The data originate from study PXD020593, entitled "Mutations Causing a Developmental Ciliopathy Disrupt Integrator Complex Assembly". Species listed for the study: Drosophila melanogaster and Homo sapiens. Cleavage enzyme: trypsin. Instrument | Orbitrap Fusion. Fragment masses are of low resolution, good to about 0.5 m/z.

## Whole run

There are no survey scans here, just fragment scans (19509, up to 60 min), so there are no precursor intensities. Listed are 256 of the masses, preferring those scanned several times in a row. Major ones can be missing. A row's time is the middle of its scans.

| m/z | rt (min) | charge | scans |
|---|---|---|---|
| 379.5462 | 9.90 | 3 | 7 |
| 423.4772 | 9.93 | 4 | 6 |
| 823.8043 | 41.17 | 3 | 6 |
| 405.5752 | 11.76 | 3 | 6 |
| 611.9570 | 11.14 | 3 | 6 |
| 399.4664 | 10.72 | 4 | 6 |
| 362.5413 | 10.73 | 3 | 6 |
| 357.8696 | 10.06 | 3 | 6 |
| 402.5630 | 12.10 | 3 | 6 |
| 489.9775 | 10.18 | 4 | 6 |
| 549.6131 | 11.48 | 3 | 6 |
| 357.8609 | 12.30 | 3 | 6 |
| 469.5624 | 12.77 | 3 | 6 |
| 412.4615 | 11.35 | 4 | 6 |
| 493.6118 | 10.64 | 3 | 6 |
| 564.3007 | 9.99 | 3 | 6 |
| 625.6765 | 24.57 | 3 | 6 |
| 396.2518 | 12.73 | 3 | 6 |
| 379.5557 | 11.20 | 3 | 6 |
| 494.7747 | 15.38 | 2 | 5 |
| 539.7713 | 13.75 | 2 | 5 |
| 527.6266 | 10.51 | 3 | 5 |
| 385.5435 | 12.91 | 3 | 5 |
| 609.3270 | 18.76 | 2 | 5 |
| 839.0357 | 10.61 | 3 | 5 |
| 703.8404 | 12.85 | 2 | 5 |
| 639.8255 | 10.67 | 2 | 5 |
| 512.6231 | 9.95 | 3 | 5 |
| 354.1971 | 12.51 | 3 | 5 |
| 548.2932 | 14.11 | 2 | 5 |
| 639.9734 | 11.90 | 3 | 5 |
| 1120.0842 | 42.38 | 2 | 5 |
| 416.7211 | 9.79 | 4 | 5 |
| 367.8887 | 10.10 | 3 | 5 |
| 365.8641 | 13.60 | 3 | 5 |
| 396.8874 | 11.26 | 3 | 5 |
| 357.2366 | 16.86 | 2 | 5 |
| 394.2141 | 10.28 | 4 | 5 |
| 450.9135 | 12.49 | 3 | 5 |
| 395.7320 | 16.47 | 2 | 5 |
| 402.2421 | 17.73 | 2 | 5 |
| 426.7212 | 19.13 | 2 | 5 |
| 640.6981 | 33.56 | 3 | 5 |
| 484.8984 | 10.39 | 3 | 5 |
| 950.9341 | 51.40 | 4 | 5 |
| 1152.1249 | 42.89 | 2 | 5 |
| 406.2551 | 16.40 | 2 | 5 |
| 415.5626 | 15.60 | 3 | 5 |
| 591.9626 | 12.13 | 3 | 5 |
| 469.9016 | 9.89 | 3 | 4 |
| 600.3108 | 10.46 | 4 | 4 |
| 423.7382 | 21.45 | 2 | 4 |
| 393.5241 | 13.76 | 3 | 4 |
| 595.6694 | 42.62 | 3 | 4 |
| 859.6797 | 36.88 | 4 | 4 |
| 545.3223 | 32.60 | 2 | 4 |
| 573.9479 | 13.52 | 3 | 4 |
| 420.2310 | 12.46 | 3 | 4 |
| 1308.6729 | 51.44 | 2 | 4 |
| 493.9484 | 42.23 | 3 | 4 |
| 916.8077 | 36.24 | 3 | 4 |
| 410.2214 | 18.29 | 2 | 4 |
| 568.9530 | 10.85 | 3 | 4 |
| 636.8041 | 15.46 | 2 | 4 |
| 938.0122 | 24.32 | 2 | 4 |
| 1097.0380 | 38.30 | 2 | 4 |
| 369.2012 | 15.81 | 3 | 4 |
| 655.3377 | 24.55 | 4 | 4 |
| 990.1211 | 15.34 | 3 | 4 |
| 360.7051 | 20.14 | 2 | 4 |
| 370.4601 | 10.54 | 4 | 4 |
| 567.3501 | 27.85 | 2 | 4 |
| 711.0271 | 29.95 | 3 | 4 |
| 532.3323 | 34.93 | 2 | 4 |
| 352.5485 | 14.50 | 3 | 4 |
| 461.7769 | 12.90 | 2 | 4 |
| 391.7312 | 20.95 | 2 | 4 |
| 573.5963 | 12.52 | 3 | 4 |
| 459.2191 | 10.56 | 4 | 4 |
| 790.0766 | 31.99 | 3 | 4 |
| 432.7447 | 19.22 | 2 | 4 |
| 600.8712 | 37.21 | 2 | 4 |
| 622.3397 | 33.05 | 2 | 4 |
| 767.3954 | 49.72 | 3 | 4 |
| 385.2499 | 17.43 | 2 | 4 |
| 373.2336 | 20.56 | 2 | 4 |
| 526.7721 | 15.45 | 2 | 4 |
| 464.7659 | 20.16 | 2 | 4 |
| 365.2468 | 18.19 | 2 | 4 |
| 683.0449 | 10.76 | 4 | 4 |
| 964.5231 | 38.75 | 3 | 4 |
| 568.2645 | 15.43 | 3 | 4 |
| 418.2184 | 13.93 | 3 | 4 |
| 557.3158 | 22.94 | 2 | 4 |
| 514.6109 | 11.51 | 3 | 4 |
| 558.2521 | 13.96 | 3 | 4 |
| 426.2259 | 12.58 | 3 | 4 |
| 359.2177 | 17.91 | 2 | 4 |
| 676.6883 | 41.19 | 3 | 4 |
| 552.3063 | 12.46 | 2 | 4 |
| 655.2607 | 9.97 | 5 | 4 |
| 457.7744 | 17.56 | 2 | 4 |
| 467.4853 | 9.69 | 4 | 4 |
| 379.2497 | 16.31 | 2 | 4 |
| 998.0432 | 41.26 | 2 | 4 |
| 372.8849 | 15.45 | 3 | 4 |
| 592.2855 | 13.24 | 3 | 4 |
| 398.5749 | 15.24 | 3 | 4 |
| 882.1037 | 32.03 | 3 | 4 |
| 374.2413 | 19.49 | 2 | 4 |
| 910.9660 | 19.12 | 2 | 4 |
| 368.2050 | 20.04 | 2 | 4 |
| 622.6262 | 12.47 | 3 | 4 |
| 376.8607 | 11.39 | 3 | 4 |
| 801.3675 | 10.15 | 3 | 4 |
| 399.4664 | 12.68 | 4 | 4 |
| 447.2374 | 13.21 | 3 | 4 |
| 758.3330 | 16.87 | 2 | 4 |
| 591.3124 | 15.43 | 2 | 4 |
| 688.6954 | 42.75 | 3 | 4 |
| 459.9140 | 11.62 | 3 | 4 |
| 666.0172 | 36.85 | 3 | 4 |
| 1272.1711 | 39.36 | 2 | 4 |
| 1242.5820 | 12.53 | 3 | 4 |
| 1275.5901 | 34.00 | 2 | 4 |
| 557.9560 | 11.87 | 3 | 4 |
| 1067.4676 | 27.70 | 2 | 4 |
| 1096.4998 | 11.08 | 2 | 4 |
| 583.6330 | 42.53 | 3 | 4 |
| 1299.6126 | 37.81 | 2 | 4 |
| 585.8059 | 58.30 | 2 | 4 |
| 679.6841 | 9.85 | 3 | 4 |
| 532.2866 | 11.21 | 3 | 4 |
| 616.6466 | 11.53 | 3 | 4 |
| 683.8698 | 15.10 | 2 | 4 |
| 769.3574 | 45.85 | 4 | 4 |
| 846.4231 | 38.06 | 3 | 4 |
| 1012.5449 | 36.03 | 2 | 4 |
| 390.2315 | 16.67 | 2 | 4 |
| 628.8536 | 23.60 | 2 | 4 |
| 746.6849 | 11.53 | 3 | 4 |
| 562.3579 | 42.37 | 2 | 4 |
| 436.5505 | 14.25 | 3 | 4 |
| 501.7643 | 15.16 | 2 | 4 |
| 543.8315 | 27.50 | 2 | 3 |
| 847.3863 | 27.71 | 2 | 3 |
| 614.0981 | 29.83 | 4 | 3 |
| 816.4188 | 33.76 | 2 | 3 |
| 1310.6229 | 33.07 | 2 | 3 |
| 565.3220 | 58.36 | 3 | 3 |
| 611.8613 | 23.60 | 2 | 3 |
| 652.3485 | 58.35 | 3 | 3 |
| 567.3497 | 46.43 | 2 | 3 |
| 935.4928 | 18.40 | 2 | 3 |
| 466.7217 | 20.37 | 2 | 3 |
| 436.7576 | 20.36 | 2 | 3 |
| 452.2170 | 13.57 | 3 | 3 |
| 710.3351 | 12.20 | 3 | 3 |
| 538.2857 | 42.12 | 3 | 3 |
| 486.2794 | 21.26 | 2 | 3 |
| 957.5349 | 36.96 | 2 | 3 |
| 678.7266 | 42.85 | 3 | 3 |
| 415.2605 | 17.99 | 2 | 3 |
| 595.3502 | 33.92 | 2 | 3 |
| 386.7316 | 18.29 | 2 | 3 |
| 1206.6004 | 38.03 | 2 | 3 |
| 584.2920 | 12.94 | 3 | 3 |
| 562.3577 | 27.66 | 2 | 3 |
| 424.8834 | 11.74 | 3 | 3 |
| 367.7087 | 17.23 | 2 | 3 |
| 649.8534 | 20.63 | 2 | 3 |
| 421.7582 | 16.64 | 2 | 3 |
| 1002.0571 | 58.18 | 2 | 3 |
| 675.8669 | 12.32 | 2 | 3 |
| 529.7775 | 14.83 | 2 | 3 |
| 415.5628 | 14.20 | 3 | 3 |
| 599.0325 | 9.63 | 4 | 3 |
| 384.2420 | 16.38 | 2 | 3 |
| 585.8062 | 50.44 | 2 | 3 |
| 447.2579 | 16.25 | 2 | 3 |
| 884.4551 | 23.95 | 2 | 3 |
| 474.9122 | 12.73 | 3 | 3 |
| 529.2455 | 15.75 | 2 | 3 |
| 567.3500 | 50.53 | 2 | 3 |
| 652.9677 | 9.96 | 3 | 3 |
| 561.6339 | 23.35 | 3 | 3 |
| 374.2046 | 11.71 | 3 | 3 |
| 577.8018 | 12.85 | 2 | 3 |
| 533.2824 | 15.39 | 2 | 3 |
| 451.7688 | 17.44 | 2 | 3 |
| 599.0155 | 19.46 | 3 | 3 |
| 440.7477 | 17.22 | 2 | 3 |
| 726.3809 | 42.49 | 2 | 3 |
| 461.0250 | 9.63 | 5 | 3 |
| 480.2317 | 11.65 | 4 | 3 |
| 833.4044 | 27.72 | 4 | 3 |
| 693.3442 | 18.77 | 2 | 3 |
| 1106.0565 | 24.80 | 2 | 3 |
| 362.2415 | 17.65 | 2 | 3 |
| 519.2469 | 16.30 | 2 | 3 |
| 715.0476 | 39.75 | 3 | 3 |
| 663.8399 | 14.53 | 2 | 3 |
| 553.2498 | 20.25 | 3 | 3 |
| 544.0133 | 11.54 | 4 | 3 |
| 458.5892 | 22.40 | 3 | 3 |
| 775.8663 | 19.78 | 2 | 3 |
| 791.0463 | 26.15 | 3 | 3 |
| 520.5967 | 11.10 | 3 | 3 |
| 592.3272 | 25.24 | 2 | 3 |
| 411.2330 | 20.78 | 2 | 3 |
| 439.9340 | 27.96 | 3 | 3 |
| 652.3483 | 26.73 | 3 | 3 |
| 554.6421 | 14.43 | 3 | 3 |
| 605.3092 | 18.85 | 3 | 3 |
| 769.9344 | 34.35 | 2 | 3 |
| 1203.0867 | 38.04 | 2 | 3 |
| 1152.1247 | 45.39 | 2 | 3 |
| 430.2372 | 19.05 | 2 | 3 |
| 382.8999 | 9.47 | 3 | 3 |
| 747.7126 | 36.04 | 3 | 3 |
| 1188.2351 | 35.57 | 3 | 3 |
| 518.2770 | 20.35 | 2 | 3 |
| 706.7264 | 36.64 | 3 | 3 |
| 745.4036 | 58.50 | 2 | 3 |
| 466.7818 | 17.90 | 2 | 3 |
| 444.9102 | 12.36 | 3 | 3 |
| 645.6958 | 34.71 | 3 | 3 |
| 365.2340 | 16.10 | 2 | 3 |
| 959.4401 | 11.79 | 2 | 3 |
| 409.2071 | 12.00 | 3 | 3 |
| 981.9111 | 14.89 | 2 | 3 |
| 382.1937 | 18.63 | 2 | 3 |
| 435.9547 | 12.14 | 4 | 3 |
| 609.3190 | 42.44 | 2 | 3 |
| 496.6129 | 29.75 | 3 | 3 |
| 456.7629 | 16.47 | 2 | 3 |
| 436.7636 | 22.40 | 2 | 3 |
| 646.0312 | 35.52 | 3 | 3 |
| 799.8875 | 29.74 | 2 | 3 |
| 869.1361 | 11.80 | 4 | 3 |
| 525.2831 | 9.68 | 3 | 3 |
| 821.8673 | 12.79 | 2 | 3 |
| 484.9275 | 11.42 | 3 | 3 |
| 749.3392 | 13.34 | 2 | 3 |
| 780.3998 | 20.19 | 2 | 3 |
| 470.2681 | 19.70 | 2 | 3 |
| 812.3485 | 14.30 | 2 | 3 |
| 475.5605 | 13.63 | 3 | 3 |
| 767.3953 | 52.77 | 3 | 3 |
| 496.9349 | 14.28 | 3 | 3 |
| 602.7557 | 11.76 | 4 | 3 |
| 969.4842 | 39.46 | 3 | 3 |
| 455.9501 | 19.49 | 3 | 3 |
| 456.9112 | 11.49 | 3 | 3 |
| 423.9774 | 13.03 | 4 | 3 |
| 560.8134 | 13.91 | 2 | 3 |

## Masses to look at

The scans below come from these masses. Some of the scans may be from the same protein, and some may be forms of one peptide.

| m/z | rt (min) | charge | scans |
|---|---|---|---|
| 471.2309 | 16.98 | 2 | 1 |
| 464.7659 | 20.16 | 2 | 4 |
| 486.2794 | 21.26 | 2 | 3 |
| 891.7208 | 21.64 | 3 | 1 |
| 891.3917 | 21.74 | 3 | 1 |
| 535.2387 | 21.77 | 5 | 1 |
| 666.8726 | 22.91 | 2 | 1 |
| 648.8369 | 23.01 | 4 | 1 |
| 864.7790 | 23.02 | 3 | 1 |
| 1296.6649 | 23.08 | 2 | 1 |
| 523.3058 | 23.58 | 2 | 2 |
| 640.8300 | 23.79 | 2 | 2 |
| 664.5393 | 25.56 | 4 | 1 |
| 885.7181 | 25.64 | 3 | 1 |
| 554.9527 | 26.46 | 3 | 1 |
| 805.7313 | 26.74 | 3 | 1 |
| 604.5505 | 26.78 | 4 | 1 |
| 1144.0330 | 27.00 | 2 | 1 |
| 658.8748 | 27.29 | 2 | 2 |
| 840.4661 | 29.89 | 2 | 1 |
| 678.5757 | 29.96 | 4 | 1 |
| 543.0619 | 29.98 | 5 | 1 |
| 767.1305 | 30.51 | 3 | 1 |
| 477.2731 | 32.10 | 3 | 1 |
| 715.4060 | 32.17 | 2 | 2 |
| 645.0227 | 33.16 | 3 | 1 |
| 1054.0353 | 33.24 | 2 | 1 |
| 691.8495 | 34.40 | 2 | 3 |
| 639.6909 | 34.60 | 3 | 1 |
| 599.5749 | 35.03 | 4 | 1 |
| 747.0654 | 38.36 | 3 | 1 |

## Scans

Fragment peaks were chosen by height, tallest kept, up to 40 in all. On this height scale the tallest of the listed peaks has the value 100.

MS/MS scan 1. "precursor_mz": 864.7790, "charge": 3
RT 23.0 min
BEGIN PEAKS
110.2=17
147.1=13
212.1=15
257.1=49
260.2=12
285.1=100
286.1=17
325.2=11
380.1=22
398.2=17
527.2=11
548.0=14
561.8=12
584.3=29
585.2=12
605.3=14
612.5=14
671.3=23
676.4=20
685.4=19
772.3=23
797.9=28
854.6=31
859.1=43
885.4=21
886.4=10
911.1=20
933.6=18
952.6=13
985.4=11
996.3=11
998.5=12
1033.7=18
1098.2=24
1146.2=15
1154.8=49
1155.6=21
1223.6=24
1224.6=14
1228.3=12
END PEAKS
Fragment annotation: 147.1 -> y_1 +K | 260.2 -> y_2 +I | 584.3 -> y_5 +PNL | 671.3 -> y_6 +S | 772.3 -> y_7 +T | 885.4 -> y_8 +L | 998.5 -> y_9 +L | 612.5 -> y_11++ +PQ | 933.6 -> y_17++ | 1033.7 -> y_19++ +TV | 1098.2 -> y_20++ +E | 1154.8 -> y_21++ +I | 1228.3 -> y_22++ +F | 285.1 -> b_2 +HF | 398.2 -> b_3 +I | 527.2 -> b_4 +E | 985.4 -> b_9 | 561.8 -> b_10++ +H | 605.3 -> b_11++ +S | 685.4 -> b_12++ +C[Carbamidomethyl] | 797.9 -> b_14++ +PQ | 854.6 -> b_15++ +L | 911.1 -> b_16++ +L | 380.1 -> b_3-H2O | 676.4 -> b_12-H2O++ | 952.6 -> b_17-H2O++ | 257.1 -> a_2 | 1223.6 -> y_11 or b_22++ | 859.1 -> precursor-H2O+++ | 585.2 -> y_5 isotope | 886.4 -> y_8 isotope
ID: HFIETVSNGHSC[Carbamidomethyl]PQLLTSPNLIK (0.99)

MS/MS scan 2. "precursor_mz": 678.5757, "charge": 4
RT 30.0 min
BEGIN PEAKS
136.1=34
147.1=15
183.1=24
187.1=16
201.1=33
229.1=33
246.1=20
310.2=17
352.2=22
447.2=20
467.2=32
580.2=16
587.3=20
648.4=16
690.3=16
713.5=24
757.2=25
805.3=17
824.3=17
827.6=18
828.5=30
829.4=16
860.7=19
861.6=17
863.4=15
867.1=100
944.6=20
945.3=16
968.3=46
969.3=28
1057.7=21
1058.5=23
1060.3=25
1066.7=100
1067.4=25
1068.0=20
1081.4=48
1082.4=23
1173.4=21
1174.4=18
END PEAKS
Fragment annotation: 147.1 -> y_1 +K | 310.2 -> y_2 +Y | 447.2 -> y_3 +H | 690.3 -> y_5 +KD | 805.3 -> y_6 +D | 968.3 -> y_7 +Y | 1081.4 -> y_8 +L | 713.5 -> y_11++ +MNV | 827.6 -> y_13++ +DL | 944.6 -> y_15++ +YA | 1066.7 -> y_17++ +PF | 828.5 -> y_20+++ +DVH | 867.1 -> y_21+++ +D | 229.1 -> b_2 +LD | 580.2 -> b_5 +DVH | 824.3 -> b_7 +PF | 1058.5 -> b_9 +YA | 1173.4 -> b_10 +D | 587.3 -> b_10++ | 201.1 -> a_2 | 757.2 -> y_18+++ or b_13-H2O++ | 136.1 -> immonium Y | 969.3 -> y_7 isotope | 1082.4 -> y_8 isotope | 1174.4 -> b_10 isotope
ID: LDDVHPFYADLMNVLYDKDHYK (0.99)

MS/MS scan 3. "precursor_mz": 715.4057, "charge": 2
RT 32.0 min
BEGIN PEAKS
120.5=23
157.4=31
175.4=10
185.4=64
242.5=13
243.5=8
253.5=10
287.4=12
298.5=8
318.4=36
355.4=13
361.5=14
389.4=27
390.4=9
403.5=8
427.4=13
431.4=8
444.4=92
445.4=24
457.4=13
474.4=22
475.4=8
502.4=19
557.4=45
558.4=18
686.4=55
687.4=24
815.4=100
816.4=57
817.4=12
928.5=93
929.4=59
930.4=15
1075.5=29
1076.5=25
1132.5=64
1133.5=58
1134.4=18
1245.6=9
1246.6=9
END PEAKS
Fragment annotation: 175.4 -> y_1 +R | 444.4 -> y_4 +PAT | 557.4 -> y_5 +L | 686.4 -> y_6 +E | 815.4 -> y_7 +E | 928.5 -> y_8 +L | 1075.5 -> y_9 +F | 1132.5 -> y_10 +G | 1245.6 -> y_11 +L | 185.4 -> b_2 +LA | 298.5 -> b_3 +L | 355.4 -> b_4 +G | 502.4 -> b_5 +F | 427.4 -> y_4-NH3 | 474.4 -> a_5 | 157.4 -> a_2 or y_1-H2O | 445.4 -> y_4 isotope | 558.4 -> y_5 isotope | 687.4 -> y_6 isotope | 816.4 -> y_7 isotope | 929.4 -> y_8 isotope | 1076.5 -> y_9 isotope | 1246.6 -> y_11 isotope
ID: LALGFLEELPATR (0.99)

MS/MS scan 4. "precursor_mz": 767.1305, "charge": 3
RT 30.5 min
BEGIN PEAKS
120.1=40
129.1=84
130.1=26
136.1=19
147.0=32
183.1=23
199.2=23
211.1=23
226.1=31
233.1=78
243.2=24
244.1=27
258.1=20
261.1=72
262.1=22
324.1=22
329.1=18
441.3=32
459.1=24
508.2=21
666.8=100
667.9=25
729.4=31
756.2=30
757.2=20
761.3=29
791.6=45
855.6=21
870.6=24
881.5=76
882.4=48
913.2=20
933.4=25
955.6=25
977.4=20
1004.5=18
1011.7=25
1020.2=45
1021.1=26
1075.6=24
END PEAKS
Fragment annotation: 147.0 -> y_1 +K | 881.5 -> y_8 | 441.3 -> y_8++ | 791.6 -> y_14++ | 855.6 -> y_15++ +K | 955.6 -> y_17++ +SI | 729.4 -> y_19+++ +FE | 1075.6 -> b_9 | 129.1 -> y_1-H2O | 459.1 -> b_4-H2O | 233.1 -> a_2 | 244.1 -> y_2-NH3 or b_2-NH3 | 261.1 -> y_2 or b_2 | 1020.2 -> y_18++ or b_18++ | 761.3 -> precursor-H2O+++ | 120.1 -> immonium F | 882.4 -> y_8 isotope
ID: LFESIKPLFTNKPLILAINK (0.90)

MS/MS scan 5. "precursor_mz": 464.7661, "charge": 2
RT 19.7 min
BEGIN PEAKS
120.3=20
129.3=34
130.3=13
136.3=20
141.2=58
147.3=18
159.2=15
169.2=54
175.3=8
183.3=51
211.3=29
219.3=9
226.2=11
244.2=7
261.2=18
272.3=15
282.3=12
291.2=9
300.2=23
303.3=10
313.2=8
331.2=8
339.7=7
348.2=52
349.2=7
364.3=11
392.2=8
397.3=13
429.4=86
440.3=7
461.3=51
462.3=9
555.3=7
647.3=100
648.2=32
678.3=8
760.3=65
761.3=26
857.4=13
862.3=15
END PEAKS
Fragment annotation: 147.3 -> y_1 +K | 261.2 -> y_2 +N | 348.2 -> y_3 +S | 461.3 -> y_4 +L | 647.3 -> y_5 +W | 760.3 -> y_6 +L | 857.4 -> y_7 +P | 429.4 -> y_7++ | 169.2 -> b_2 +AP | 282.3 -> b_3 +L | 244.2 -> y_2-NH3 | 331.2 -> y_3-NH3 | 141.2 -> a_2 | 440.3 -> a_4 | 159.2 -> immonium W | 462.3 -> y_4 isotope | 648.2 -> y_5 isotope | 761.3 -> y_6 isotope
ID: APLWLSNK (0.99)

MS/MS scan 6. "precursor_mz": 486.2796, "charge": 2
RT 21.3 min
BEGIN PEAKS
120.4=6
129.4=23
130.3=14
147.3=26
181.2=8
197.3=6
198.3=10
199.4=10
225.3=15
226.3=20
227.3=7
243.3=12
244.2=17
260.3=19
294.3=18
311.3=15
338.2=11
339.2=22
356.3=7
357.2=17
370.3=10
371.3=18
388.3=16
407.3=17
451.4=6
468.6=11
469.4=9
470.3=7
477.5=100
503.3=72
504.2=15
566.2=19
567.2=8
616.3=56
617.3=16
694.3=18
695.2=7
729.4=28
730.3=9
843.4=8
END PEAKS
Fragment annotation: 147.3 -> y_1 +K | 260.3 -> y_2 +L | 388.3 -> y_3 +Q | 503.3 -> y_4 +D | 616.3 -> y_5 +L | 729.4 -> y_6 +L | 843.4 -> y_7 +N | 243.3 -> b_2 +QN | 356.3 -> b_3 +L | 370.3 -> y_3-H2O | 371.3 -> y_3-NH3 | 225.3 -> b_2-H2O | 226.3 -> b_2-NH3 | 338.2 -> b_3-H2O | 339.2 -> b_3-NH3 | 451.4 -> b_4-H2O | 566.2 -> b_5-H2O | 694.3 -> b_6-H2O | 477.5 -> precursor-H2O++ | 504.2 -> y_4 isotope | 567.2 -> b_5-H2O isotope | 617.3 -> y_5 isotope | 730.3 -> y_6 isotope
ID: QNLLDQLK (0.99)

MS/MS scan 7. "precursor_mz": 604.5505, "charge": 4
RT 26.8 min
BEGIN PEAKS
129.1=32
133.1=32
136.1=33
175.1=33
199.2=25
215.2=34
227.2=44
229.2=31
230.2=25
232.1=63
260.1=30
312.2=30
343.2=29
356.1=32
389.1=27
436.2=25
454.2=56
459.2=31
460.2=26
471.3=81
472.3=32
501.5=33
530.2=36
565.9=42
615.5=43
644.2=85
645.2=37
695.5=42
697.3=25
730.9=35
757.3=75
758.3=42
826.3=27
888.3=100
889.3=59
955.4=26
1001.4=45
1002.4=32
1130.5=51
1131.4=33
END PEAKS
Fragment annotation: 175.1 -> y_1 +R | 312.2 -> y_2 +H | 459.2 -> y_3 +F | 530.2 -> y_4 +A | 644.2 -> y_5 +N | 757.3 -> y_6 +L | 888.3 -> y_7 +M | 1001.4 -> y_8 +I | 1130.5 -> y_9 +E | 565.9 -> y_9++ | 615.5 -> y_10++ +V | 695.5 -> y_11++ +C[Carbamidomethyl] | 730.9 -> y_12++ +A | 343.2 -> b_3 +KLT | 471.3 -> b_4 +Q | 697.3 -> b_6 +PE | 826.3 -> b_7 +E | 955.4 -> b_8 +E | 472.3 -> b_4 isotope | 645.2 -> y_5 isotope | 758.3 -> y_6 isotope | 889.3 -> y_7 isotope | 1002.4 -> y_8 isotope | 1131.4 -> y_9 isotope
ID: KLTQPEEEAC[Carbamidomethyl]VEIMLNAFHR (0.99)

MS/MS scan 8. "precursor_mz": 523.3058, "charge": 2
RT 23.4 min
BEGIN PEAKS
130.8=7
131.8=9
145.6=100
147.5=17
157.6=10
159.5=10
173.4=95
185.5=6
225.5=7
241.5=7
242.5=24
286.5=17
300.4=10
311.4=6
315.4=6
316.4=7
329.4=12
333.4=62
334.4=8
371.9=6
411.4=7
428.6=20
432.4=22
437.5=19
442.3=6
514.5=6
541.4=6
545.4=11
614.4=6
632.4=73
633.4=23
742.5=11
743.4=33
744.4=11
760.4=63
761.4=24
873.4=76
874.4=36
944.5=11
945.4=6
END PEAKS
Fragment annotation: 333.4 -> y_2 +WK | 432.4 -> y_3 +V | 545.4 -> y_4 +L | 632.4 -> y_5 +S | 760.4 -> y_6 +Q | 873.4 -> y_7 +L | 437.5 -> y_7++ | 944.5 -> y_8 +A | 173.4 -> b_2 +TA | 286.5 -> b_3 +L | 315.4 -> y_2-H2O | 316.4 -> y_2-NH3 | 742.5 -> y_6-H2O | 371.9 -> y_6-H2O++ | 428.6 -> y_7-H2O++ | 514.5 -> precursor-H2O++ | 633.4 -> y_5 isotope | 761.4 -> y_6 isotope | 874.4 -> y_7 isotope | 945.4 -> y_8 isotope
ID: TALQSLVWK (0.99)

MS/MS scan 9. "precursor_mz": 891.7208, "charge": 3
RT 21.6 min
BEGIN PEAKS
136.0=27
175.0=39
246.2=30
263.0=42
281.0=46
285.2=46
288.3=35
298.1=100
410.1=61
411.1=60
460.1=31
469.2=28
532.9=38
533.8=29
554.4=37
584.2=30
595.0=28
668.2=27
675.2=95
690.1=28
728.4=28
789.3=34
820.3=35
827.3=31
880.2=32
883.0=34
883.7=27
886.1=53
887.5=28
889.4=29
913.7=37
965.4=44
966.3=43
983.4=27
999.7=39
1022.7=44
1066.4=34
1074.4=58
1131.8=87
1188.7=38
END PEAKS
Fragment annotation: 175.0 -> y_1 +R | 288.3 -> y_2 +L | 554.4 -> y_4 +Q[Deamidated]H | 820.3 -> y_6 +HE | 789.3 -> y_12++ | 1074.4 -> y_18++ | 1131.8 -> y_19++ +D | 1188.7 -> y_20++ +L | 298.1 -> b_2 +C[Carbamidomethyl]H | 983.4 -> b_9 | 595.0 -> b_5-H2O | 965.4 -> b_9-H2O | 136.0 -> immonium Y
ID: C[Carbamidomethyl]HLDSEAGILDYMTSC[Carbamidomethyl]HEQ[Deamidated]HLR (0.70)

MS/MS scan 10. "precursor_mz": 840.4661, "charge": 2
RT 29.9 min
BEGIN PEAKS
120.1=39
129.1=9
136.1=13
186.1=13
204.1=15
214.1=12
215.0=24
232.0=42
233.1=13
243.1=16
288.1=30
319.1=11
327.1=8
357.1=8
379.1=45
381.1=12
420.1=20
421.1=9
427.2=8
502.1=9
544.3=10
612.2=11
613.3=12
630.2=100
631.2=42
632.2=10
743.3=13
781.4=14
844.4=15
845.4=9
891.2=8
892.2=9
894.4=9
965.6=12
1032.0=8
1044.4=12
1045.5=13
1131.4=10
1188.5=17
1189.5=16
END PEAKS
Fragment annotation: 288.1 -> y_2 +LR | 781.4 -> y_7 | 894.4 -> y_8 +I | 965.6 -> y_9 +A | 214.1 -> b_2 +NV | 327.1 -> b_3 +I | 186.1 -> a_2
ID: NVIEMQAITALAHLR (0.90)

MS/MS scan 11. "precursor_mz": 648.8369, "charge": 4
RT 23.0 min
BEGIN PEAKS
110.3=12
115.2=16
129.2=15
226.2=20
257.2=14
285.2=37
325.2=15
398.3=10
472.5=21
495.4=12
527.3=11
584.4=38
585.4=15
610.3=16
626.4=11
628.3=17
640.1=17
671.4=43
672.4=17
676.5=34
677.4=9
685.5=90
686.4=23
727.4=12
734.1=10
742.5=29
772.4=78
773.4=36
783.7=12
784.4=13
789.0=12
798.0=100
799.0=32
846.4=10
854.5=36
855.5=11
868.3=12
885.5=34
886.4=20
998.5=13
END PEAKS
The same neutral mass as scan 1, in a different charge state and at about the same time. The peaks in common include scan 1's b_12++, b_14++, b_15++, y_5, y_6, y_7, y_8 and y_9.
Fragment annotation: 584.4 -> y_5 | 671.4 -> y_6 +S | 772.4 -> y_7 +T | 885.5 -> y_8 +L | 998.5 -> y_9 +L | 285.2 -> b_2 +HF | 527.3 -> b_4 +IE | 628.3 -> b_5 +T | 727.4 -> b_6 +V | 685.5 -> b_12++ | 734.1 -> b_13++ +P | 798.0 -> b_14++ +Q | 854.5 -> b_15++ +L | 610.3 -> b_5-H2O | 676.5 -> b_12-H2O++ | 789.0 -> b_14-H2O++ | 257.2 -> a_2 | 585.4 -> y_5 isotope | 672.4 -> y_6 isotope | 773.4 -> y_7 isotope | 886.4 -> y_8 isotope
ID: HFIETVSNGHSC[Carbamidomethyl]PQLLTSPNLIK (0.99)

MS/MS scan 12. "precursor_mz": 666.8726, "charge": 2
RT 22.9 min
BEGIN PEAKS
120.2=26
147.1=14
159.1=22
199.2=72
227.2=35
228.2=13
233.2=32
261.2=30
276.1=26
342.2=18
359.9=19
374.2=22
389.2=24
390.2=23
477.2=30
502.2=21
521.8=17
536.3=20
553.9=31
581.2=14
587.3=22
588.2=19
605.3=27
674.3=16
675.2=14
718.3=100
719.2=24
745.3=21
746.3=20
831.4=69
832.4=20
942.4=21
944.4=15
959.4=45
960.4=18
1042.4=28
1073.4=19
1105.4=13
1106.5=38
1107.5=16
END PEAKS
Fragment annotation: 147.1 -> y_1 +K | 477.2 -> y_4 +C[Carbamidomethyl]GI | 605.3 -> y_5 +Q | 718.3 -> y_6 +L | 359.9 -> y_6++ | 831.4 -> y_7 +I | 959.4 -> y_8 +Q | 1106.5 -> y_9 +M[Oxidation] | 553.9 -> y_9++ | 227.2 -> b_2 +II | 374.2 -> b_3 +M[Oxidation] | 502.2 -> b_4 +Q | 1073.4 -> b_9 | 942.4 -> y_8-NH3 | 199.2 -> a_2 | 587.3 -> y_5-H2O or a_5 | 719.2 -> y_6 isotope | 832.4 -> y_7 isotope | 960.4 -> y_8 isotope | 1107.5 -> y_9 isotope
ID: IIM[Oxidation]QILQC[Carbamidomethyl]GIK (0.99)

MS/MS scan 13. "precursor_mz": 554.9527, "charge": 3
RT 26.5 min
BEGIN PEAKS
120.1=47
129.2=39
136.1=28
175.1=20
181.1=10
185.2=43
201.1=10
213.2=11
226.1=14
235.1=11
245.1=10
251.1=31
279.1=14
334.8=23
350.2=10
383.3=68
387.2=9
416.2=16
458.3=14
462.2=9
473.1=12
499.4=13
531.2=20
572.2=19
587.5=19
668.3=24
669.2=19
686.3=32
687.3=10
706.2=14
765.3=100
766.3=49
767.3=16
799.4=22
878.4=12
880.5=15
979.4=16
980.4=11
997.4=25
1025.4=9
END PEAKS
Fragment annotation: 175.1 -> y_1 +R | 387.2 -> y_3 +VL | 458.3 -> y_4 +A | 572.2 -> y_5 +N | 686.3 -> y_6 +N | 799.4 -> y_7 +L | 997.4 -> y_9 +PT | 499.4 -> y_9++ | 279.1 -> b_2 +MF | 350.2 -> b_3 +A | 668.3 -> y_6-H2O | 979.4 -> y_9-H2O | 251.1 -> a_2 | 120.1 -> immonium F | 687.3 -> y_6 isotope | 980.4 -> y_9-H2O isotope
ID: MFAGMQPTLNNAVLR (0.99)

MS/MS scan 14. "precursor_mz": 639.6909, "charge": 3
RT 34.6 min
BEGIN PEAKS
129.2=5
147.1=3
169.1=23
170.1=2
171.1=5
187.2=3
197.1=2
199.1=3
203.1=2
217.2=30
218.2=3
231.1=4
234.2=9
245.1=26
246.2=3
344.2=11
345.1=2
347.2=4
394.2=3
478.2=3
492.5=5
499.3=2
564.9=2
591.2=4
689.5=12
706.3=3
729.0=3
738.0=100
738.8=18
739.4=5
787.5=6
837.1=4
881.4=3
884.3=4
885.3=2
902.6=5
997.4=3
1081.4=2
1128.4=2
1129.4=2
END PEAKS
Fragment annotation: 147.1 -> y_1 +K | 234.2 -> y_2 +S | 347.2 -> y_3 +L | 478.2 -> y_4 +M | 591.2 -> y_5 +I | 706.3 -> y_6 +D | 689.5 -> y_12++ | 738.0 -> y_13++ +P | 787.5 -> y_14++ +V | 837.1 -> y_15++ +V | 902.6 -> y_16++ +M | 245.1 -> b_2 +IM | 344.2 -> b_3 +V | 129.2 -> y_1-H2O | 729.0 -> y_13-H2O++ | 217.2 -> a_2
ID: IMVVPPAKDFIDIMLSK (0.99)

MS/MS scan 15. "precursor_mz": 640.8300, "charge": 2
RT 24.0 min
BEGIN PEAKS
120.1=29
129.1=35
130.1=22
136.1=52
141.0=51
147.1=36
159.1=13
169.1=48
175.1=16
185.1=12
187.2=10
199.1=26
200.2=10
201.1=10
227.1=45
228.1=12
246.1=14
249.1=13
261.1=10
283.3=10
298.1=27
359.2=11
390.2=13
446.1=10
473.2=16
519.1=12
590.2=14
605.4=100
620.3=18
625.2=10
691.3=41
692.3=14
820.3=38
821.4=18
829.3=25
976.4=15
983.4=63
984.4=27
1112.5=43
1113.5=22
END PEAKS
Fragment annotation: 147.1 -> y_1 +K | 246.1 -> y_2 +V | 359.2 -> y_3 +L | 473.2 -> y_4 +N | 620.3 -> y_5 +F | 691.3 -> y_6 +A | 820.3 -> y_7 +E | 983.4 -> y_8 +Y | 1112.5 -> y_9 +E | 605.4 -> y_10++ +P | 169.1 -> b_2 +AP | 298.1 -> b_3 +E | 590.2 -> b_5 +YE | 129.1 -> y_1-H2O | 141.0 -> a_2 | 120.1 -> immonium F | 136.1 -> immonium Y | 692.3 -> y_6 isotope | 821.4 -> y_7 isotope | 984.4 -> y_8 isotope | 1113.5 -> y_9 isotope
ID: APEYEAFNLVK (0.99)

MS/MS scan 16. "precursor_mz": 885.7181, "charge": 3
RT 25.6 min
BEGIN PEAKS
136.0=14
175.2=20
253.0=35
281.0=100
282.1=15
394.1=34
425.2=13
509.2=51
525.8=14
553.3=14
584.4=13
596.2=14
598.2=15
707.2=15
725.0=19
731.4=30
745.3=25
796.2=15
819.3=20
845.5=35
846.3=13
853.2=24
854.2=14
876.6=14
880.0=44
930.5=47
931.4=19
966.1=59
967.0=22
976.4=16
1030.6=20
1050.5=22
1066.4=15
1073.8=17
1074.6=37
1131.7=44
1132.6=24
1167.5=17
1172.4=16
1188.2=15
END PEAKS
Fragment annotation: 175.2 -> y_1 +R | 425.2 -> y_3 +HL | 553.3 -> y_4 +Q | 819.3 -> y_6 +HE | 1066.4 -> y_8 +SC[Carbamidomethyl] | 1167.5 -> y_9 +T | 584.4 -> y_9++ | 731.4 -> y_11++ +YM | 845.5 -> y_13++ +LD | 930.5 -> y_15++ +GI | 966.1 -> y_16++ +A | 1030.6 -> y_17++ +E | 1073.8 -> y_18++ +S | 1131.7 -> y_19++ +D | 1188.2 -> y_20++ +L | 281.0 -> b_2 +C[Pyro-carbamidomethyl]H | 394.1 -> b_3 +L | 509.2 -> b_4 +D | 596.2 -> b_5 +S | 796.2 -> b_7 +EA | 853.2 -> b_8 +G | 598.2 -> b_11++ +ILD | 745.3 -> b_13++ +YM | 707.2 -> b_6-H2O | 253.0 -> a_2 | 880.0 -> precursor-H2O+++ | 136.0 -> immonium Y | 854.2 -> b_8 isotope
ID: C[Pyro-carbamidomethyl]HLDSEAGILDYMTSC[Carbamidomethyl]HEQHLR (0.75)

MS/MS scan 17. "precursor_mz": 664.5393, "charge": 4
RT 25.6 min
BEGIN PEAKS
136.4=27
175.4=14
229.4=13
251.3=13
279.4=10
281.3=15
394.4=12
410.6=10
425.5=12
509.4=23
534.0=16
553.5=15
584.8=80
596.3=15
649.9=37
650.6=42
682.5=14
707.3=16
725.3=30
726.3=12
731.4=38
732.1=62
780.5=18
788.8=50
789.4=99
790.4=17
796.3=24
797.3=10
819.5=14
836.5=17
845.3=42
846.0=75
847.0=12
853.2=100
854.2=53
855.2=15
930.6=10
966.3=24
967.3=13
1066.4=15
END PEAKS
Fragment annotation: 175.4 -> y_1 +R | 425.5 -> y_3 +HL | 553.5 -> y_4 +Q | 682.5 -> y_5 +E | 819.5 -> y_6 +H | 410.6 -> y_6++ | 1066.4 -> y_8 +SC[Carbamidomethyl] | 534.0 -> y_8++ | 649.9 -> y_10++ +MT | 731.4 -> y_11++ +Y | 788.8 -> y_12++ +D | 845.3 -> y_13++ +L | 930.6 -> y_15++ +GI | 281.3 -> b_2 +C[Pyro-carbamidomethyl]H | 394.4 -> b_3 +L | 509.4 -> b_4 +D | 596.3 -> b_5 +S | 725.3 -> b_6 +E | 796.3 -> b_7 +A | 853.2 -> b_8 +G | 707.3 -> b_6-H2O | 966.3 -> y_16++ or b_9 | 136.4 -> immonium Y | 726.3 -> b_6 isotope | 797.3 -> b_7 isotope | 854.2 -> b_8 isotope
ID: C[Pyro-carbamidomethyl]HLDSEAGILDYMTSC[Carbamidomethyl]HEQHLR (0.75)

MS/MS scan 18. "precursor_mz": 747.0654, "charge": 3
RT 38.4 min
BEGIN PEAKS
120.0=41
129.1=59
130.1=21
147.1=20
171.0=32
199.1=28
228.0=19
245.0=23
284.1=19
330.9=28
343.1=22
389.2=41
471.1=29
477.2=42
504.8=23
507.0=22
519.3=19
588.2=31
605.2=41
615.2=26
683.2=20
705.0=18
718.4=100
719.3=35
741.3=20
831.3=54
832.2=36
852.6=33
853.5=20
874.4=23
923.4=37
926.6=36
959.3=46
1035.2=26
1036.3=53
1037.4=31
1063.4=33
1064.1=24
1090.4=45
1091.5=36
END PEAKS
Relative to scan 12, the neutral mass is about 906.44 Da heavier. Shared peaks include that scan's y_1, y_4, y_5, y_6, y_7 and y_8.
Fragment annotation: 147.1 -> y_1 +K | 477.2 -> y_4 +C[Carbamidomethyl]GI | 605.2 -> y_5 +Q | 718.4 -> y_6 +L | 831.3 -> y_7 +I | 959.3 -> y_8 +Q | 1090.4 -> y_9 +M | 852.6 -> y_14++ | 926.6 -> y_15++ +F | 1035.2 -> y_17++ +GC[Carbamidomethyl] | 1063.4 -> y_18++ +G | 171.0 -> b_2 +LG | 228.0 -> b_3 +G | 923.4 -> b_8 | 1036.3 -> b_9 +I | 705.0 -> b_12++ +IMQ | 129.1 -> y_1-H2O | 741.3 -> precursor-H2O+++ | 120.0 -> immonium F | 719.3 -> y_6 isotope | 832.2 -> y_7 isotope | 1037.4 -> b_9 isotope | 1091.5 -> y_9 isotope
ID: LGGC[Carbamidomethyl]FPYKIIMQILQC[Carbamidomethyl]GIK (0.99)

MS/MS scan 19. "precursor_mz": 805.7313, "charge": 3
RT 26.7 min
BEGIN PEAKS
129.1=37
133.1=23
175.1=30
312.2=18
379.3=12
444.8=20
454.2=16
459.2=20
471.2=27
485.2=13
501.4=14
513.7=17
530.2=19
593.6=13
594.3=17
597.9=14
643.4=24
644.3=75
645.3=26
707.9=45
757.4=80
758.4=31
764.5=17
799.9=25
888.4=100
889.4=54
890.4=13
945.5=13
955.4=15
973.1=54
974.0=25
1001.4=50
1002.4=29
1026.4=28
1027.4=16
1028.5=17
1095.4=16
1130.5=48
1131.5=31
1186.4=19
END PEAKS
The same neutral mass as scan 7, in a different charge state and at about the same time. Recurring here: that scan's y_2, y_3, y_4, y_5, y_6, y_7, y_8 and y_9.
Fragment annotation: 175.1 -> y_1 +R | 312.2 -> y_2 +H | 459.2 -> y_3 +F | 530.2 -> y_4 +A | 644.3 -> y_5 +N | 757.4 -> y_6 +L | 379.3 -> y_6++ | 888.4 -> y_7 +M | 444.8 -> y_7++ | 1001.4 -> y_8 +I | 501.4 -> y_8++ | 1130.5 -> y_9 +E | 973.1 -> y_16++ | 471.2 -> b_4 | 955.4 -> b_8 | 1026.4 -> b_9 +A | 513.7 -> b_9++ | 1186.4 -> b_10 +C[Carbamidomethyl] | 593.6 -> b_10++ | 643.4 -> b_11++ +V | 707.9 -> b_12++ +E | 764.5 -> b_13++ +I | 454.2 -> b_4-NH3 | 1028.5 -> y_17-NH3++ or y_17-H2O++ | 799.9 -> precursor-H2O+++ | 645.3 -> y_5 isotope | 758.4 -> y_6 isotope | 889.4 -> y_7 isotope | 1002.4 -> y_8 isotope | 1027.4 -> b_9 isotope | 1131.5 -> y_9 isotope
ID: KLTQPEEEAC[Carbamidomethyl]VEIMLNAFHR (0.99)

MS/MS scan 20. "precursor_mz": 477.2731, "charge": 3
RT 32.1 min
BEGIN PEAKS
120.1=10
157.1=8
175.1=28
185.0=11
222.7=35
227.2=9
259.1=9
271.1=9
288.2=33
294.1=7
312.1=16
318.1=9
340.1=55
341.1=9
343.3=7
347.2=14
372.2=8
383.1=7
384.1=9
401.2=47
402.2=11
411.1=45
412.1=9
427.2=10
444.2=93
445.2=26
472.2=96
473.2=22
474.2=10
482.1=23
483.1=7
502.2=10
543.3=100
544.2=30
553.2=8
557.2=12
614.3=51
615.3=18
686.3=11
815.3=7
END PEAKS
The same neutral mass as scan 3, at another charge and at about the same time. The peaks in common include that scan's b_2, b_5, y_1, y_4, y_5, y_6 and y_7.
Fragment annotation: 175.1 -> y_1 +R | 347.2 -> y_3 +AT | 444.2 -> y_4 +P | 222.7 -> y_4++ | 557.2 -> y_5 +L | 686.3 -> y_6 +E | 815.3 -> y_7 +E | 185.0 -> b_2 +LA | 502.2 -> b_5 +LGF | 259.1 -> y_2-NH3 | 427.2 -> y_4-NH3 | 157.1 -> a_2 | 120.1 -> immonium F | 445.2 -> y_4 isotope
ID: LALGFLEELPATR (0.99)

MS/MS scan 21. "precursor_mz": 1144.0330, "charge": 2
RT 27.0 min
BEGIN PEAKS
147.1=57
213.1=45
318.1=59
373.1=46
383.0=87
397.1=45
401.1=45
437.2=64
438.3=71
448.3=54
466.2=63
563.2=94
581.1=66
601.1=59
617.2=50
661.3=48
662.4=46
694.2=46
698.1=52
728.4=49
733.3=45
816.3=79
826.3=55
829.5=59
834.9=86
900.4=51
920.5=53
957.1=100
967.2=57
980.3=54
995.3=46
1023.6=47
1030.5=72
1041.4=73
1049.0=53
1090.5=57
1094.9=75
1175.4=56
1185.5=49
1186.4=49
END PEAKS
Fragment annotation: 147.1 -> y_1 +K | 694.2 -> y_6 | 1185.5 -> y_11 | 213.1 -> b_2 +LV | 401.1 -> b_4 +ST | 661.3 -> b_6 +ME
ID: LVSTMEGLGVDMSGSENANFTK (0.90)

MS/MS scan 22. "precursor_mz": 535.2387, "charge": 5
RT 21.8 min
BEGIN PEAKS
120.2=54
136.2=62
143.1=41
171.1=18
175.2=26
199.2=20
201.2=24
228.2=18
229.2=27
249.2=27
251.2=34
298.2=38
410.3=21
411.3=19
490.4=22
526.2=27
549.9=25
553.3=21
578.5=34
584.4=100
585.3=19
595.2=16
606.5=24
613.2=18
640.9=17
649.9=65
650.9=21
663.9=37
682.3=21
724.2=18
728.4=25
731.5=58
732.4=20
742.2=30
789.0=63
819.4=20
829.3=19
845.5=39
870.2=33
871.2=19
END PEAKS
Fragment annotation: 175.2 -> y_1 +R | 553.3 -> y_4 +QHL | 682.3 -> y_5 +E | 819.4 -> y_6 +H | 410.3 -> y_6++ | 490.4 -> y_7++ +C[Carbamidomethyl] | 584.4 -> y_9++ +TS | 649.9 -> y_10++ +M | 731.5 -> y_11++ +Y | 789.0 -> y_12++ +D | 845.5 -> y_13++ +L | 298.2 -> b_2 +C[Carbamidomethyl]H | 526.2 -> b_4 +LD | 613.2 -> b_5 +S | 742.2 -> b_6 +E | 870.2 -> b_8 +AG | 606.5 -> b_11++ +ILD | 595.2 -> b_5-H2O | 724.2 -> b_6-H2O | 136.2 -> immonium Y | 871.2 -> b_8 isotope
ID: C[Carbamidomethyl]HLDSEAGILDYMTSC[Carbamidomethyl]HEQHLR (0.99)

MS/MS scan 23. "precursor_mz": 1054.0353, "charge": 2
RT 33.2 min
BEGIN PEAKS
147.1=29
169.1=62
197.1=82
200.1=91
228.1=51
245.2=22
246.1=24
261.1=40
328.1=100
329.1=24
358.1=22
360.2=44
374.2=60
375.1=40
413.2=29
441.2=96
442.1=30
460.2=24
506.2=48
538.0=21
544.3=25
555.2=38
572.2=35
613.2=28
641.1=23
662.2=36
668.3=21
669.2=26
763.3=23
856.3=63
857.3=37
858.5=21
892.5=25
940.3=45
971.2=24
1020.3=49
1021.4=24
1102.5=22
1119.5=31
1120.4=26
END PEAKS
Fragment annotation: 147.1 -> y_1 +K | 246.1 -> y_2 +V | 506.2 -> y_4 +ME | 662.2 -> y_6 +GV | 763.3 -> y_7 +T | 892.5 -> y_8 +E | 1020.3 -> y_9 +Q | 1119.5 -> y_10 +V | 228.1 -> b_2 +NI | 555.2 -> b_5 +PVM | 668.3 -> b_6 +L | 358.1 -> y_3-NH3 | 1102.5 -> y_10-NH3 | 200.1 -> a_2 | 1021.4 -> y_9 isotope | 1120.4 -> y_10 isotope
ID: NIPVMLMSTVQETGVMEVK as its M+1 isotope (0.99)

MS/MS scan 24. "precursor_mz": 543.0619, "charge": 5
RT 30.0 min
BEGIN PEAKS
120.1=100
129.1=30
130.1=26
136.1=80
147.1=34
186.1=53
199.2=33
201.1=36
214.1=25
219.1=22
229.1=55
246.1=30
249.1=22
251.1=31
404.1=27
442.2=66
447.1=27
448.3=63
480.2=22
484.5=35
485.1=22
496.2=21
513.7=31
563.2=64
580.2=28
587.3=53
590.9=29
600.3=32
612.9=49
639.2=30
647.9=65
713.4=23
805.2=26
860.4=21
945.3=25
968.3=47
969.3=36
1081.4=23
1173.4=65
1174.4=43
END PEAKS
Same neutral mass as scan 2, at another charge and at about the same time. The peaks in common include scan 2's b_10, b_10++, y_1, y_3, y_6, y_7, y_8 and y_11++.
Fragment annotation: 147.1 -> y_1 +K | 447.1 -> y_3 +HY | 805.2 -> y_6 +DKD | 968.3 -> y_7 +Y | 1081.4 -> y_8 +L | 590.9 -> y_9++ +V | 647.9 -> y_10++ +N | 713.4 -> y_11++ +M | 513.7 -> y_12+++ +L | 229.1 -> b_2 +LD | 580.2 -> b_5 +DVH | 1173.4 -> b_10 | 587.3 -> b_10++ | 129.1 -> y_1-H2O | 201.1 -> a_2 | 485.1 -> y_7++ or b_8-H2O++ | 945.3 -> b_16-H2O++ or b_16-NH3++ | 120.1 -> immonium F | 136.1 -> immonium Y | 969.3 -> y_7 isotope | 1174.4 -> b_10 isotope
ID: LDDVHPFYADLMNVLYDKDHYK (0.99)

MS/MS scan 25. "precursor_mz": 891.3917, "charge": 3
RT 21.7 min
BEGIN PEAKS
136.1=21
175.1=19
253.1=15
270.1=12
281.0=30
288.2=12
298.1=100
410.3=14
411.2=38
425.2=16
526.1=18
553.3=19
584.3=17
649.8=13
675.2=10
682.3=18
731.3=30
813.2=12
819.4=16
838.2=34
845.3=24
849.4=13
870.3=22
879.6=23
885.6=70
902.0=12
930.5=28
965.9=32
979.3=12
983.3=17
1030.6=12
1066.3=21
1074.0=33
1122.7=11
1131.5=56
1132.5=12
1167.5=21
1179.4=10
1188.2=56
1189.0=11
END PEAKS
The same neutral mass as scan 22, in a different charge state and at about the same time. Recurring here: scan 22's y_4, y_5, y_6, y_6++, y_9++, y_10++, y_11++ and y_13++.
Fragment annotation: 175.1 -> y_1 +R | 288.2 -> y_2 +L | 425.2 -> y_3 +H | 553.3 -> y_4 +Q | 682.3 -> y_5 +E | 819.4 -> y_6 +H | 410.3 -> y_6++ | 979.3 -> y_7 +C[Carbamidomethyl] | 1066.3 -> y_8 +S | 1167.5 -> y_9 +T | 584.3 -> y_9++ | 649.8 -> y_10++ +M | 731.3 -> y_11++ +Y | 845.3 -> y_13++ +LD | 902.0 -> y_14++ +I | 930.5 -> y_15++ +G | 965.9 -> y_16++ +A | 1030.6 -> y_17++ +E | 1074.0 -> y_18++ +S | 1131.5 -> y_19++ +D | 1188.2 -> y_20++ +L | 298.1 -> b_2 +C[Carbamidomethyl]H | 411.2 -> b_3 +L | 526.1 -> b_4 +D | 813.2 -> b_7 +SEA | 870.3 -> b_8 +G | 983.3 -> b_9 +I | 270.1 -> a_2 | 838.2 -> y_21+++ or b_15-H2O++ | 1179.4 -> y_20-NH3++ or y_20-H2O++ | 885.6 -> precursor-H2O+++ | 136.1 -> immonium Y
ID: C[Carbamidomethyl]HLDSEAGILDYMTSC[Carbamidomethyl]HEQHLR (0.99)

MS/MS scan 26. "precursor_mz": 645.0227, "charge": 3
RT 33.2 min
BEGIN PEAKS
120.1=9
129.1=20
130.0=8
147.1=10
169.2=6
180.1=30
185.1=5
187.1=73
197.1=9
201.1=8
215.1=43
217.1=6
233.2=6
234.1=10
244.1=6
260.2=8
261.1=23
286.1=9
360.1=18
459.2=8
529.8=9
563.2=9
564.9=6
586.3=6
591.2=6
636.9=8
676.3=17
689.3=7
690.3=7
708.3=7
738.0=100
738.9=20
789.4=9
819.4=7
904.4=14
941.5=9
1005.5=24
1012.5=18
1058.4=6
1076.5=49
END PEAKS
Relative to scan 14, the neutral mass is about 16.00 Da heavier. The peaks in common include scan 14's y_1, y_2, y_5 and y_13++. Shifted by that mass: scan 14's b_2 to 261.1, b_3 to 360.1.
Fragment annotation: 147.1 -> y_1 +K | 234.1 -> y_2 +S | 591.2 -> y_5 +IML | 819.4 -> y_7 +ID | 738.0 -> y_13++ | 261.1 -> b_2 +IM[Oxidation] | 360.1 -> b_3 +V | 459.2 -> b_4 +V | 129.1 -> y_1-H2O | 217.1 -> y_2-NH3 | 233.2 -> a_2 | 120.1 -> immonium F
ID: IM[Oxidation]VVPPAKDFIDIMLSK (0.99)

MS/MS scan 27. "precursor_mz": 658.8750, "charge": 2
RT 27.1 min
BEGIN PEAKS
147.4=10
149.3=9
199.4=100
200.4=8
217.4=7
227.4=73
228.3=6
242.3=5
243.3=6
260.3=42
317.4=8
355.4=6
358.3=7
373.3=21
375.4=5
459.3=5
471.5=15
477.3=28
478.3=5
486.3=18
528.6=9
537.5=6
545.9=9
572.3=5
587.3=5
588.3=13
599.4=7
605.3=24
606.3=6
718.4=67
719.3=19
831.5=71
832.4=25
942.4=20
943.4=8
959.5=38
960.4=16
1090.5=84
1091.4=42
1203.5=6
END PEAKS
Relative to scan 12, the neutral mass is about 16.00 Da lighter. The peaks in common include that scan's b_2, y_1, y_4, y_5, y_6, y_7 and y_8. Shifted by that mass, divided by the ion's charge: scan 12's b_3 to 358.3, b_4 to 486.3, y_9 to 1090.5, y_9++ to 545.9.
Fragment annotation: 147.4 -> y_1 +K | 260.3 -> y_2 +I | 317.4 -> y_3 +G | 477.3 -> y_4 +C[Carbamidomethyl] | 605.3 -> y_5 +Q | 718.4 -> y_6 +L | 831.5 -> y_7 +I | 959.5 -> y_8 +Q | 1090.5 -> y_9 +M | 545.9 -> y_9++ | 1203.5 -> y_10 +I | 227.4 -> b_2 +II | 358.3 -> b_3 +M | 486.3 -> b_4 +Q | 599.4 -> b_5 +I | 242.3 -> y_2-H2O | 243.3 -> y_2-NH3 | 459.3 -> y_4-H2O | 587.3 -> y_5-H2O | 588.3 -> y_5-NH3 | 942.4 -> y_8-NH3 | 199.4 -> a_2 | 478.3 -> y_4 isotope | 606.3 -> y_5 isotope | 719.3 -> y_6 isotope | 832.4 -> y_7 isotope | 943.4 -> y_8-NH3 isotope | 960.4 -> y_8 isotope | 1091.4 -> y_9 isotope
ID: IIMQILQC[Carbamidomethyl]GIK (0.99)

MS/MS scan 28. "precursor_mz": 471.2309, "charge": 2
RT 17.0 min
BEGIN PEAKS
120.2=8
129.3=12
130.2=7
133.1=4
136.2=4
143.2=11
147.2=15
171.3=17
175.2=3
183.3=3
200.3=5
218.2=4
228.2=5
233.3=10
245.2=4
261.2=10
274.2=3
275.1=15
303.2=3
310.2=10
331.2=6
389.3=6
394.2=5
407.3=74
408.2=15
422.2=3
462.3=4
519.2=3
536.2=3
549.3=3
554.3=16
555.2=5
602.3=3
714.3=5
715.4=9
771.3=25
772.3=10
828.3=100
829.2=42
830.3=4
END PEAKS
Compared with scan 18, this peptide measures about 1297.73 Da lighter. Recurring here: scan 18's b_2, b_3 and y_1.
Fragment annotation: 147.2 -> y_1 +K | 310.2 -> y_2 +Y | 407.3 -> y_3 +P | 554.3 -> y_4 +F | 714.3 -> y_5 +C[Carbamidomethyl] | 771.3 -> y_6 +G | 828.3 -> y_7 +G | 171.3 -> b_2 +LG | 228.2 -> b_3 +G | 129.3 -> y_1-H2O | 389.3 -> y_3-H2O | 143.2 -> a_2 | 200.3 -> a_3 | 462.3 -> precursor-H2O++ | 120.2 -> immonium F | 136.2 -> immonium Y | 408.2 -> y_3 isotope | 555.2 -> y_4 isotope | 772.3 -> y_6 isotope | 829.2 -> y_7 isotope
ID: LGGC[Carbamidomethyl]FPYK (0.99)

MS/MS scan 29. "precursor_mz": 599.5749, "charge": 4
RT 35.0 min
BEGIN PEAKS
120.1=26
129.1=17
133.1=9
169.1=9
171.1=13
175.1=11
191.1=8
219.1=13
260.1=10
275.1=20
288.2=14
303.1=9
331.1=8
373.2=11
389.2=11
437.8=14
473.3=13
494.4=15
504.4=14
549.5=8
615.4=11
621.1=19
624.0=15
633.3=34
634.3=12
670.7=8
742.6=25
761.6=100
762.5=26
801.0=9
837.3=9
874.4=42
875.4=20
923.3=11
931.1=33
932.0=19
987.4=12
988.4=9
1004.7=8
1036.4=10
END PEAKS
Relative to scan 18, the neutral mass is about 156.10 Da heavier. Shared peaks include scan 18's b_2, b_8 and b_9. Moved by the same mass, divided by the ion's charge: that scan's y_1 to 303.1 (y_2 here), y_4 to 633.3 (y_5 here), y_6 to 874.4 (y_7 here), y_7 to 987.4 (y_8 here), y_14++ to 931.1 (y_15++ here).
Fragment annotation: 175.1 -> y_1 +R | 303.1 -> y_2 +K | 473.3 -> y_4 +GI | 633.3 -> y_5 +C[Carbamidomethyl] | 874.4 -> y_7 +LQ | 437.8 -> y_7++ | 987.4 -> y_8 +I | 494.4 -> y_8++ | 624.0 -> y_10++ +MQ | 801.0 -> y_13++ +KII | 931.1 -> y_15++ +PY | 621.1 -> y_15+++ | 1004.7 -> y_16++ +F | 742.6 -> y_18+++ +GC[Carbamidomethyl] | 171.1 -> b_2 +LG | 923.3 -> b_8 | 1036.4 -> b_9 +I | 761.6 -> b_13++ or y_19+++ | 120.1 -> immonium F | 634.3 -> y_5 isotope | 875.4 -> y_7 isotope | 988.4 -> y_8 isotope
ID: LGGC[Carbamidomethyl]FPYKIIMQILQC[Carbamidomethyl]GIKR (0.99)

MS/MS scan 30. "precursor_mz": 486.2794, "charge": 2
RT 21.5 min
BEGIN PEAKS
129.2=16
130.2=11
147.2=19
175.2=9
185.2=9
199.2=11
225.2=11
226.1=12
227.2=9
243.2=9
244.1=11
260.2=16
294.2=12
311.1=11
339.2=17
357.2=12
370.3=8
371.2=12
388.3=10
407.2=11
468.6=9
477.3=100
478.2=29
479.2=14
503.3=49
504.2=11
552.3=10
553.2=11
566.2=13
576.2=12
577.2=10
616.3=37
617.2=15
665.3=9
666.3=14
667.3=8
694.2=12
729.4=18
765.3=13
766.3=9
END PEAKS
The same precursor as scan 6 and at about the same time. The peaks in common include scan 6's y_1, y_2, y_3, y_4, y_5 and y_6.
Fragment annotation: 147.2 -> y_1 +K | 260.2 -> y_2 +L | 388.3 -> y_3 +Q | 503.3 -> y_4 +D | 616.3 -> y_5 +L | 729.4 -> y_6 +L | 129.2 -> y_1-H2O | 370.3 -> y_3-H2O | 371.2 -> y_3-NH3 | 225.2 -> b_2-H2O | 226.1 -> b_2-NH3 | 339.2 -> b_3-NH3 | 566.2 -> b_5-H2O | 694.2 -> b_6-H2O | 243.2 -> b_2 or y_2-NH3 | 477.3 -> precursor-H2O++ | 504.2 -> y_4 isotope | 617.2 -> y_5 isotope
ID: QNLLDQLK (0.99)

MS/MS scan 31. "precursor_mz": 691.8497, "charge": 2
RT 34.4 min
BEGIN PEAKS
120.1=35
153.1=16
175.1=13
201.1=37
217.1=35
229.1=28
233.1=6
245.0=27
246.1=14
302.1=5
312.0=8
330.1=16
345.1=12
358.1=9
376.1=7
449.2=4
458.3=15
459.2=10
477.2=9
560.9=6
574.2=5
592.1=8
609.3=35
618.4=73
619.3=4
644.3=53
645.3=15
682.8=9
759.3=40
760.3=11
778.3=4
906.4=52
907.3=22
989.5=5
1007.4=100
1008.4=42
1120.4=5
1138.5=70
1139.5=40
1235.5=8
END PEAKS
Fragment annotation: 175.1 -> y_1 +R | 345.1 -> y_3 +VA | 458.3 -> y_4 +I | 644.3 -> y_5 +W | 759.3 -> y_6 +D | 906.4 -> y_7 +F | 1007.4 -> y_8 +T | 1138.5 -> y_9 +M | 1235.5 -> y_10 +P | 618.4 -> y_10++ | 245.0 -> b_2 +FP | 376.1 -> b_3 +M | 477.2 -> b_4 +T | 229.1 -> y_2-NH3 | 989.5 -> y_8-H2O | 560.9 -> y_9-H2O++ | 609.3 -> y_10-H2O++ | 358.1 -> b_3-H2O | 217.1 -> a_2 | 449.2 -> a_4 | 682.8 -> precursor-H2O++ | 645.3 -> y_5 isotope | 760.3 -> y_6 isotope | 1008.4 -> y_8 isotope | 1139.5 -> y_9 isotope
ID: FPMTFDWIVAR (0.99)

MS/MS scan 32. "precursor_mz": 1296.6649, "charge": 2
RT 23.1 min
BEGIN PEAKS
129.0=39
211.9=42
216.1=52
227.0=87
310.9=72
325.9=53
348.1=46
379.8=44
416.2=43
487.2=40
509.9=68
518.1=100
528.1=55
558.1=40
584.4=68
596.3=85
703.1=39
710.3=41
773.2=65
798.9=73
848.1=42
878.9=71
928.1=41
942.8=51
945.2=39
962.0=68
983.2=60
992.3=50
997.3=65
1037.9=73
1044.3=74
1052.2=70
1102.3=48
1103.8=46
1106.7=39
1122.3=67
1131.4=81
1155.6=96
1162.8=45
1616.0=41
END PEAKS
Fragment annotation: 487.2 -> y_4 | 584.4 -> y_5 +P | 983.2 -> y_18++ | 129.0 -> y_1-H2O
ID: HFIETVSNGHSC[Carbamidomethyl]PQLLTSPNLIK (0.90)

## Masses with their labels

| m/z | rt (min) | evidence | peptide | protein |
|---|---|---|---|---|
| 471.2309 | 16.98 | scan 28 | LGGC[Carbamidomethyl]FPYK | omd |
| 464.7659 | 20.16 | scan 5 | APLWLSNK | omd |
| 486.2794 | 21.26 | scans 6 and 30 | QNLLDQLK | omd |
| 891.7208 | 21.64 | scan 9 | C[Carbamidomethyl]HLDSEAGILDYMTSC[Carbamidomethyl]HEQ[Deamidated]HLR (uncertain) | omd, if the peptide is right |
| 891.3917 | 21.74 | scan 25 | C[Carbamidomethyl]HLDSEAGILDYMTSC[Carbamidomethyl]HEQHLR | omd |
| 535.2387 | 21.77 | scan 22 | C[Carbamidomethyl]HLDSEAGILDYMTSC[Carbamidomethyl]HEQHLR | omd |
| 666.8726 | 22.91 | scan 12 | IIM[Oxidation]QILQC[Carbamidomethyl]GIK | omd |
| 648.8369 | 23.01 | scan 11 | HFIETVSNGHSC[Carbamidomethyl]PQLLTSPNLIK | omd |
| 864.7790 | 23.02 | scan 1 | HFIETVSNGHSC[Carbamidomethyl]PQLLTSPNLIK | omd |
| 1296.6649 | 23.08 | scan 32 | HFIETVSNGHSC[Carbamidomethyl]PQLLTSPNLIK | omd |
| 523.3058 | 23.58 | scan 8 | TALQSLVWK | omd |
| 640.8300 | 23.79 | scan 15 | APEYEAFNLVK | omd |
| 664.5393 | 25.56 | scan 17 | C[Pyro-carbamidomethyl]HLDSEAGILDYMTSC[Carbamidomethyl]HEQHLR (uncertain) | omd, if the peptide is right |
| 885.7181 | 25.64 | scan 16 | C[Pyro-carbamidomethyl]HLDSEAGILDYMTSC[Carbamidomethyl]HEQHLR (uncertain) | omd, if the peptide is right |
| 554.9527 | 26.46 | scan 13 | MFAGMQPTLNNAVLR | omd |
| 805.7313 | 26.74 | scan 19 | KLTQPEEEAC[Carbamidomethyl]VEIMLNAFHR | omd |
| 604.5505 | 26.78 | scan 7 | KLTQPEEEAC[Carbamidomethyl]VEIMLNAFHR | omd |
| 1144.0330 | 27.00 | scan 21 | LVSTMEGLGVDMSGSENANFTK | Non1 |
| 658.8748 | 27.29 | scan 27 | IIMQILQC[Carbamidomethyl]GIK | omd |
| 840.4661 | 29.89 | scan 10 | NVIEMQAITALAHLR | Non1 |
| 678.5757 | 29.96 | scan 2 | LDDVHPFYADLMNVLYDKDHYK | Non1 |
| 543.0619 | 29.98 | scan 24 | LDDVHPFYADLMNVLYDKDHYK | Non1 |
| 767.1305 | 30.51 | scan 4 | LFESIKPLFTNKPLILAINK | Non1 |
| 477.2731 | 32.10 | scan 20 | LALGFLEELPATR | omd |
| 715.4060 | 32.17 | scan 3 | LALGFLEELPATR | omd |
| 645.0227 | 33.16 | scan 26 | IM[Oxidation]VVPPAKDFIDIMLSK | Non1 |
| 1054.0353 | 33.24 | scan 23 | NIPVMLMSTVQETGVMEVK as its M+1 isotope | Non1 |
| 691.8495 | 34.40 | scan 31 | FPMTFDWIVAR | omd |
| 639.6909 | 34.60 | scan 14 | IMVVPPAKDFIDIMLSK | Non1 |
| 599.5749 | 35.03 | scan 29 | LGGC[Carbamidomethyl]FPYKIIMQILQC[Carbamidomethyl]GIKR | omd |
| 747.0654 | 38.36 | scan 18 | LGGC[Carbamidomethyl]FPYKIIMQILQC[Carbamidomethyl]GIK | omd |

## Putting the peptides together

- Scans 1, 3, 5, 6, 7, 8, 11, 12, 13, 15, 18, 19, 20, 22, 25, 27, 28, 29, 30, 31 and 32: 14 peptides of Integrator complex subunit 5 (omd, Q9VFS6, Drosophila melanogaster). These scans cover residues 4-47, 94-113, 170-220, 227-248 and 307-329 of its 994 residues. Scans 9, 16 and 17 may belong here too.
- Scans 2, 4, 10, 14, 21, 23, 24 and 26: 6 peptides of Nucleolar GTP-binding protein 1 (Non1, Q9V411, Drosophila melanogaster). These scans cover residues 9-25, 72-93, 234-248, 271-290, 315-333 and 527-548 of its 652 residues.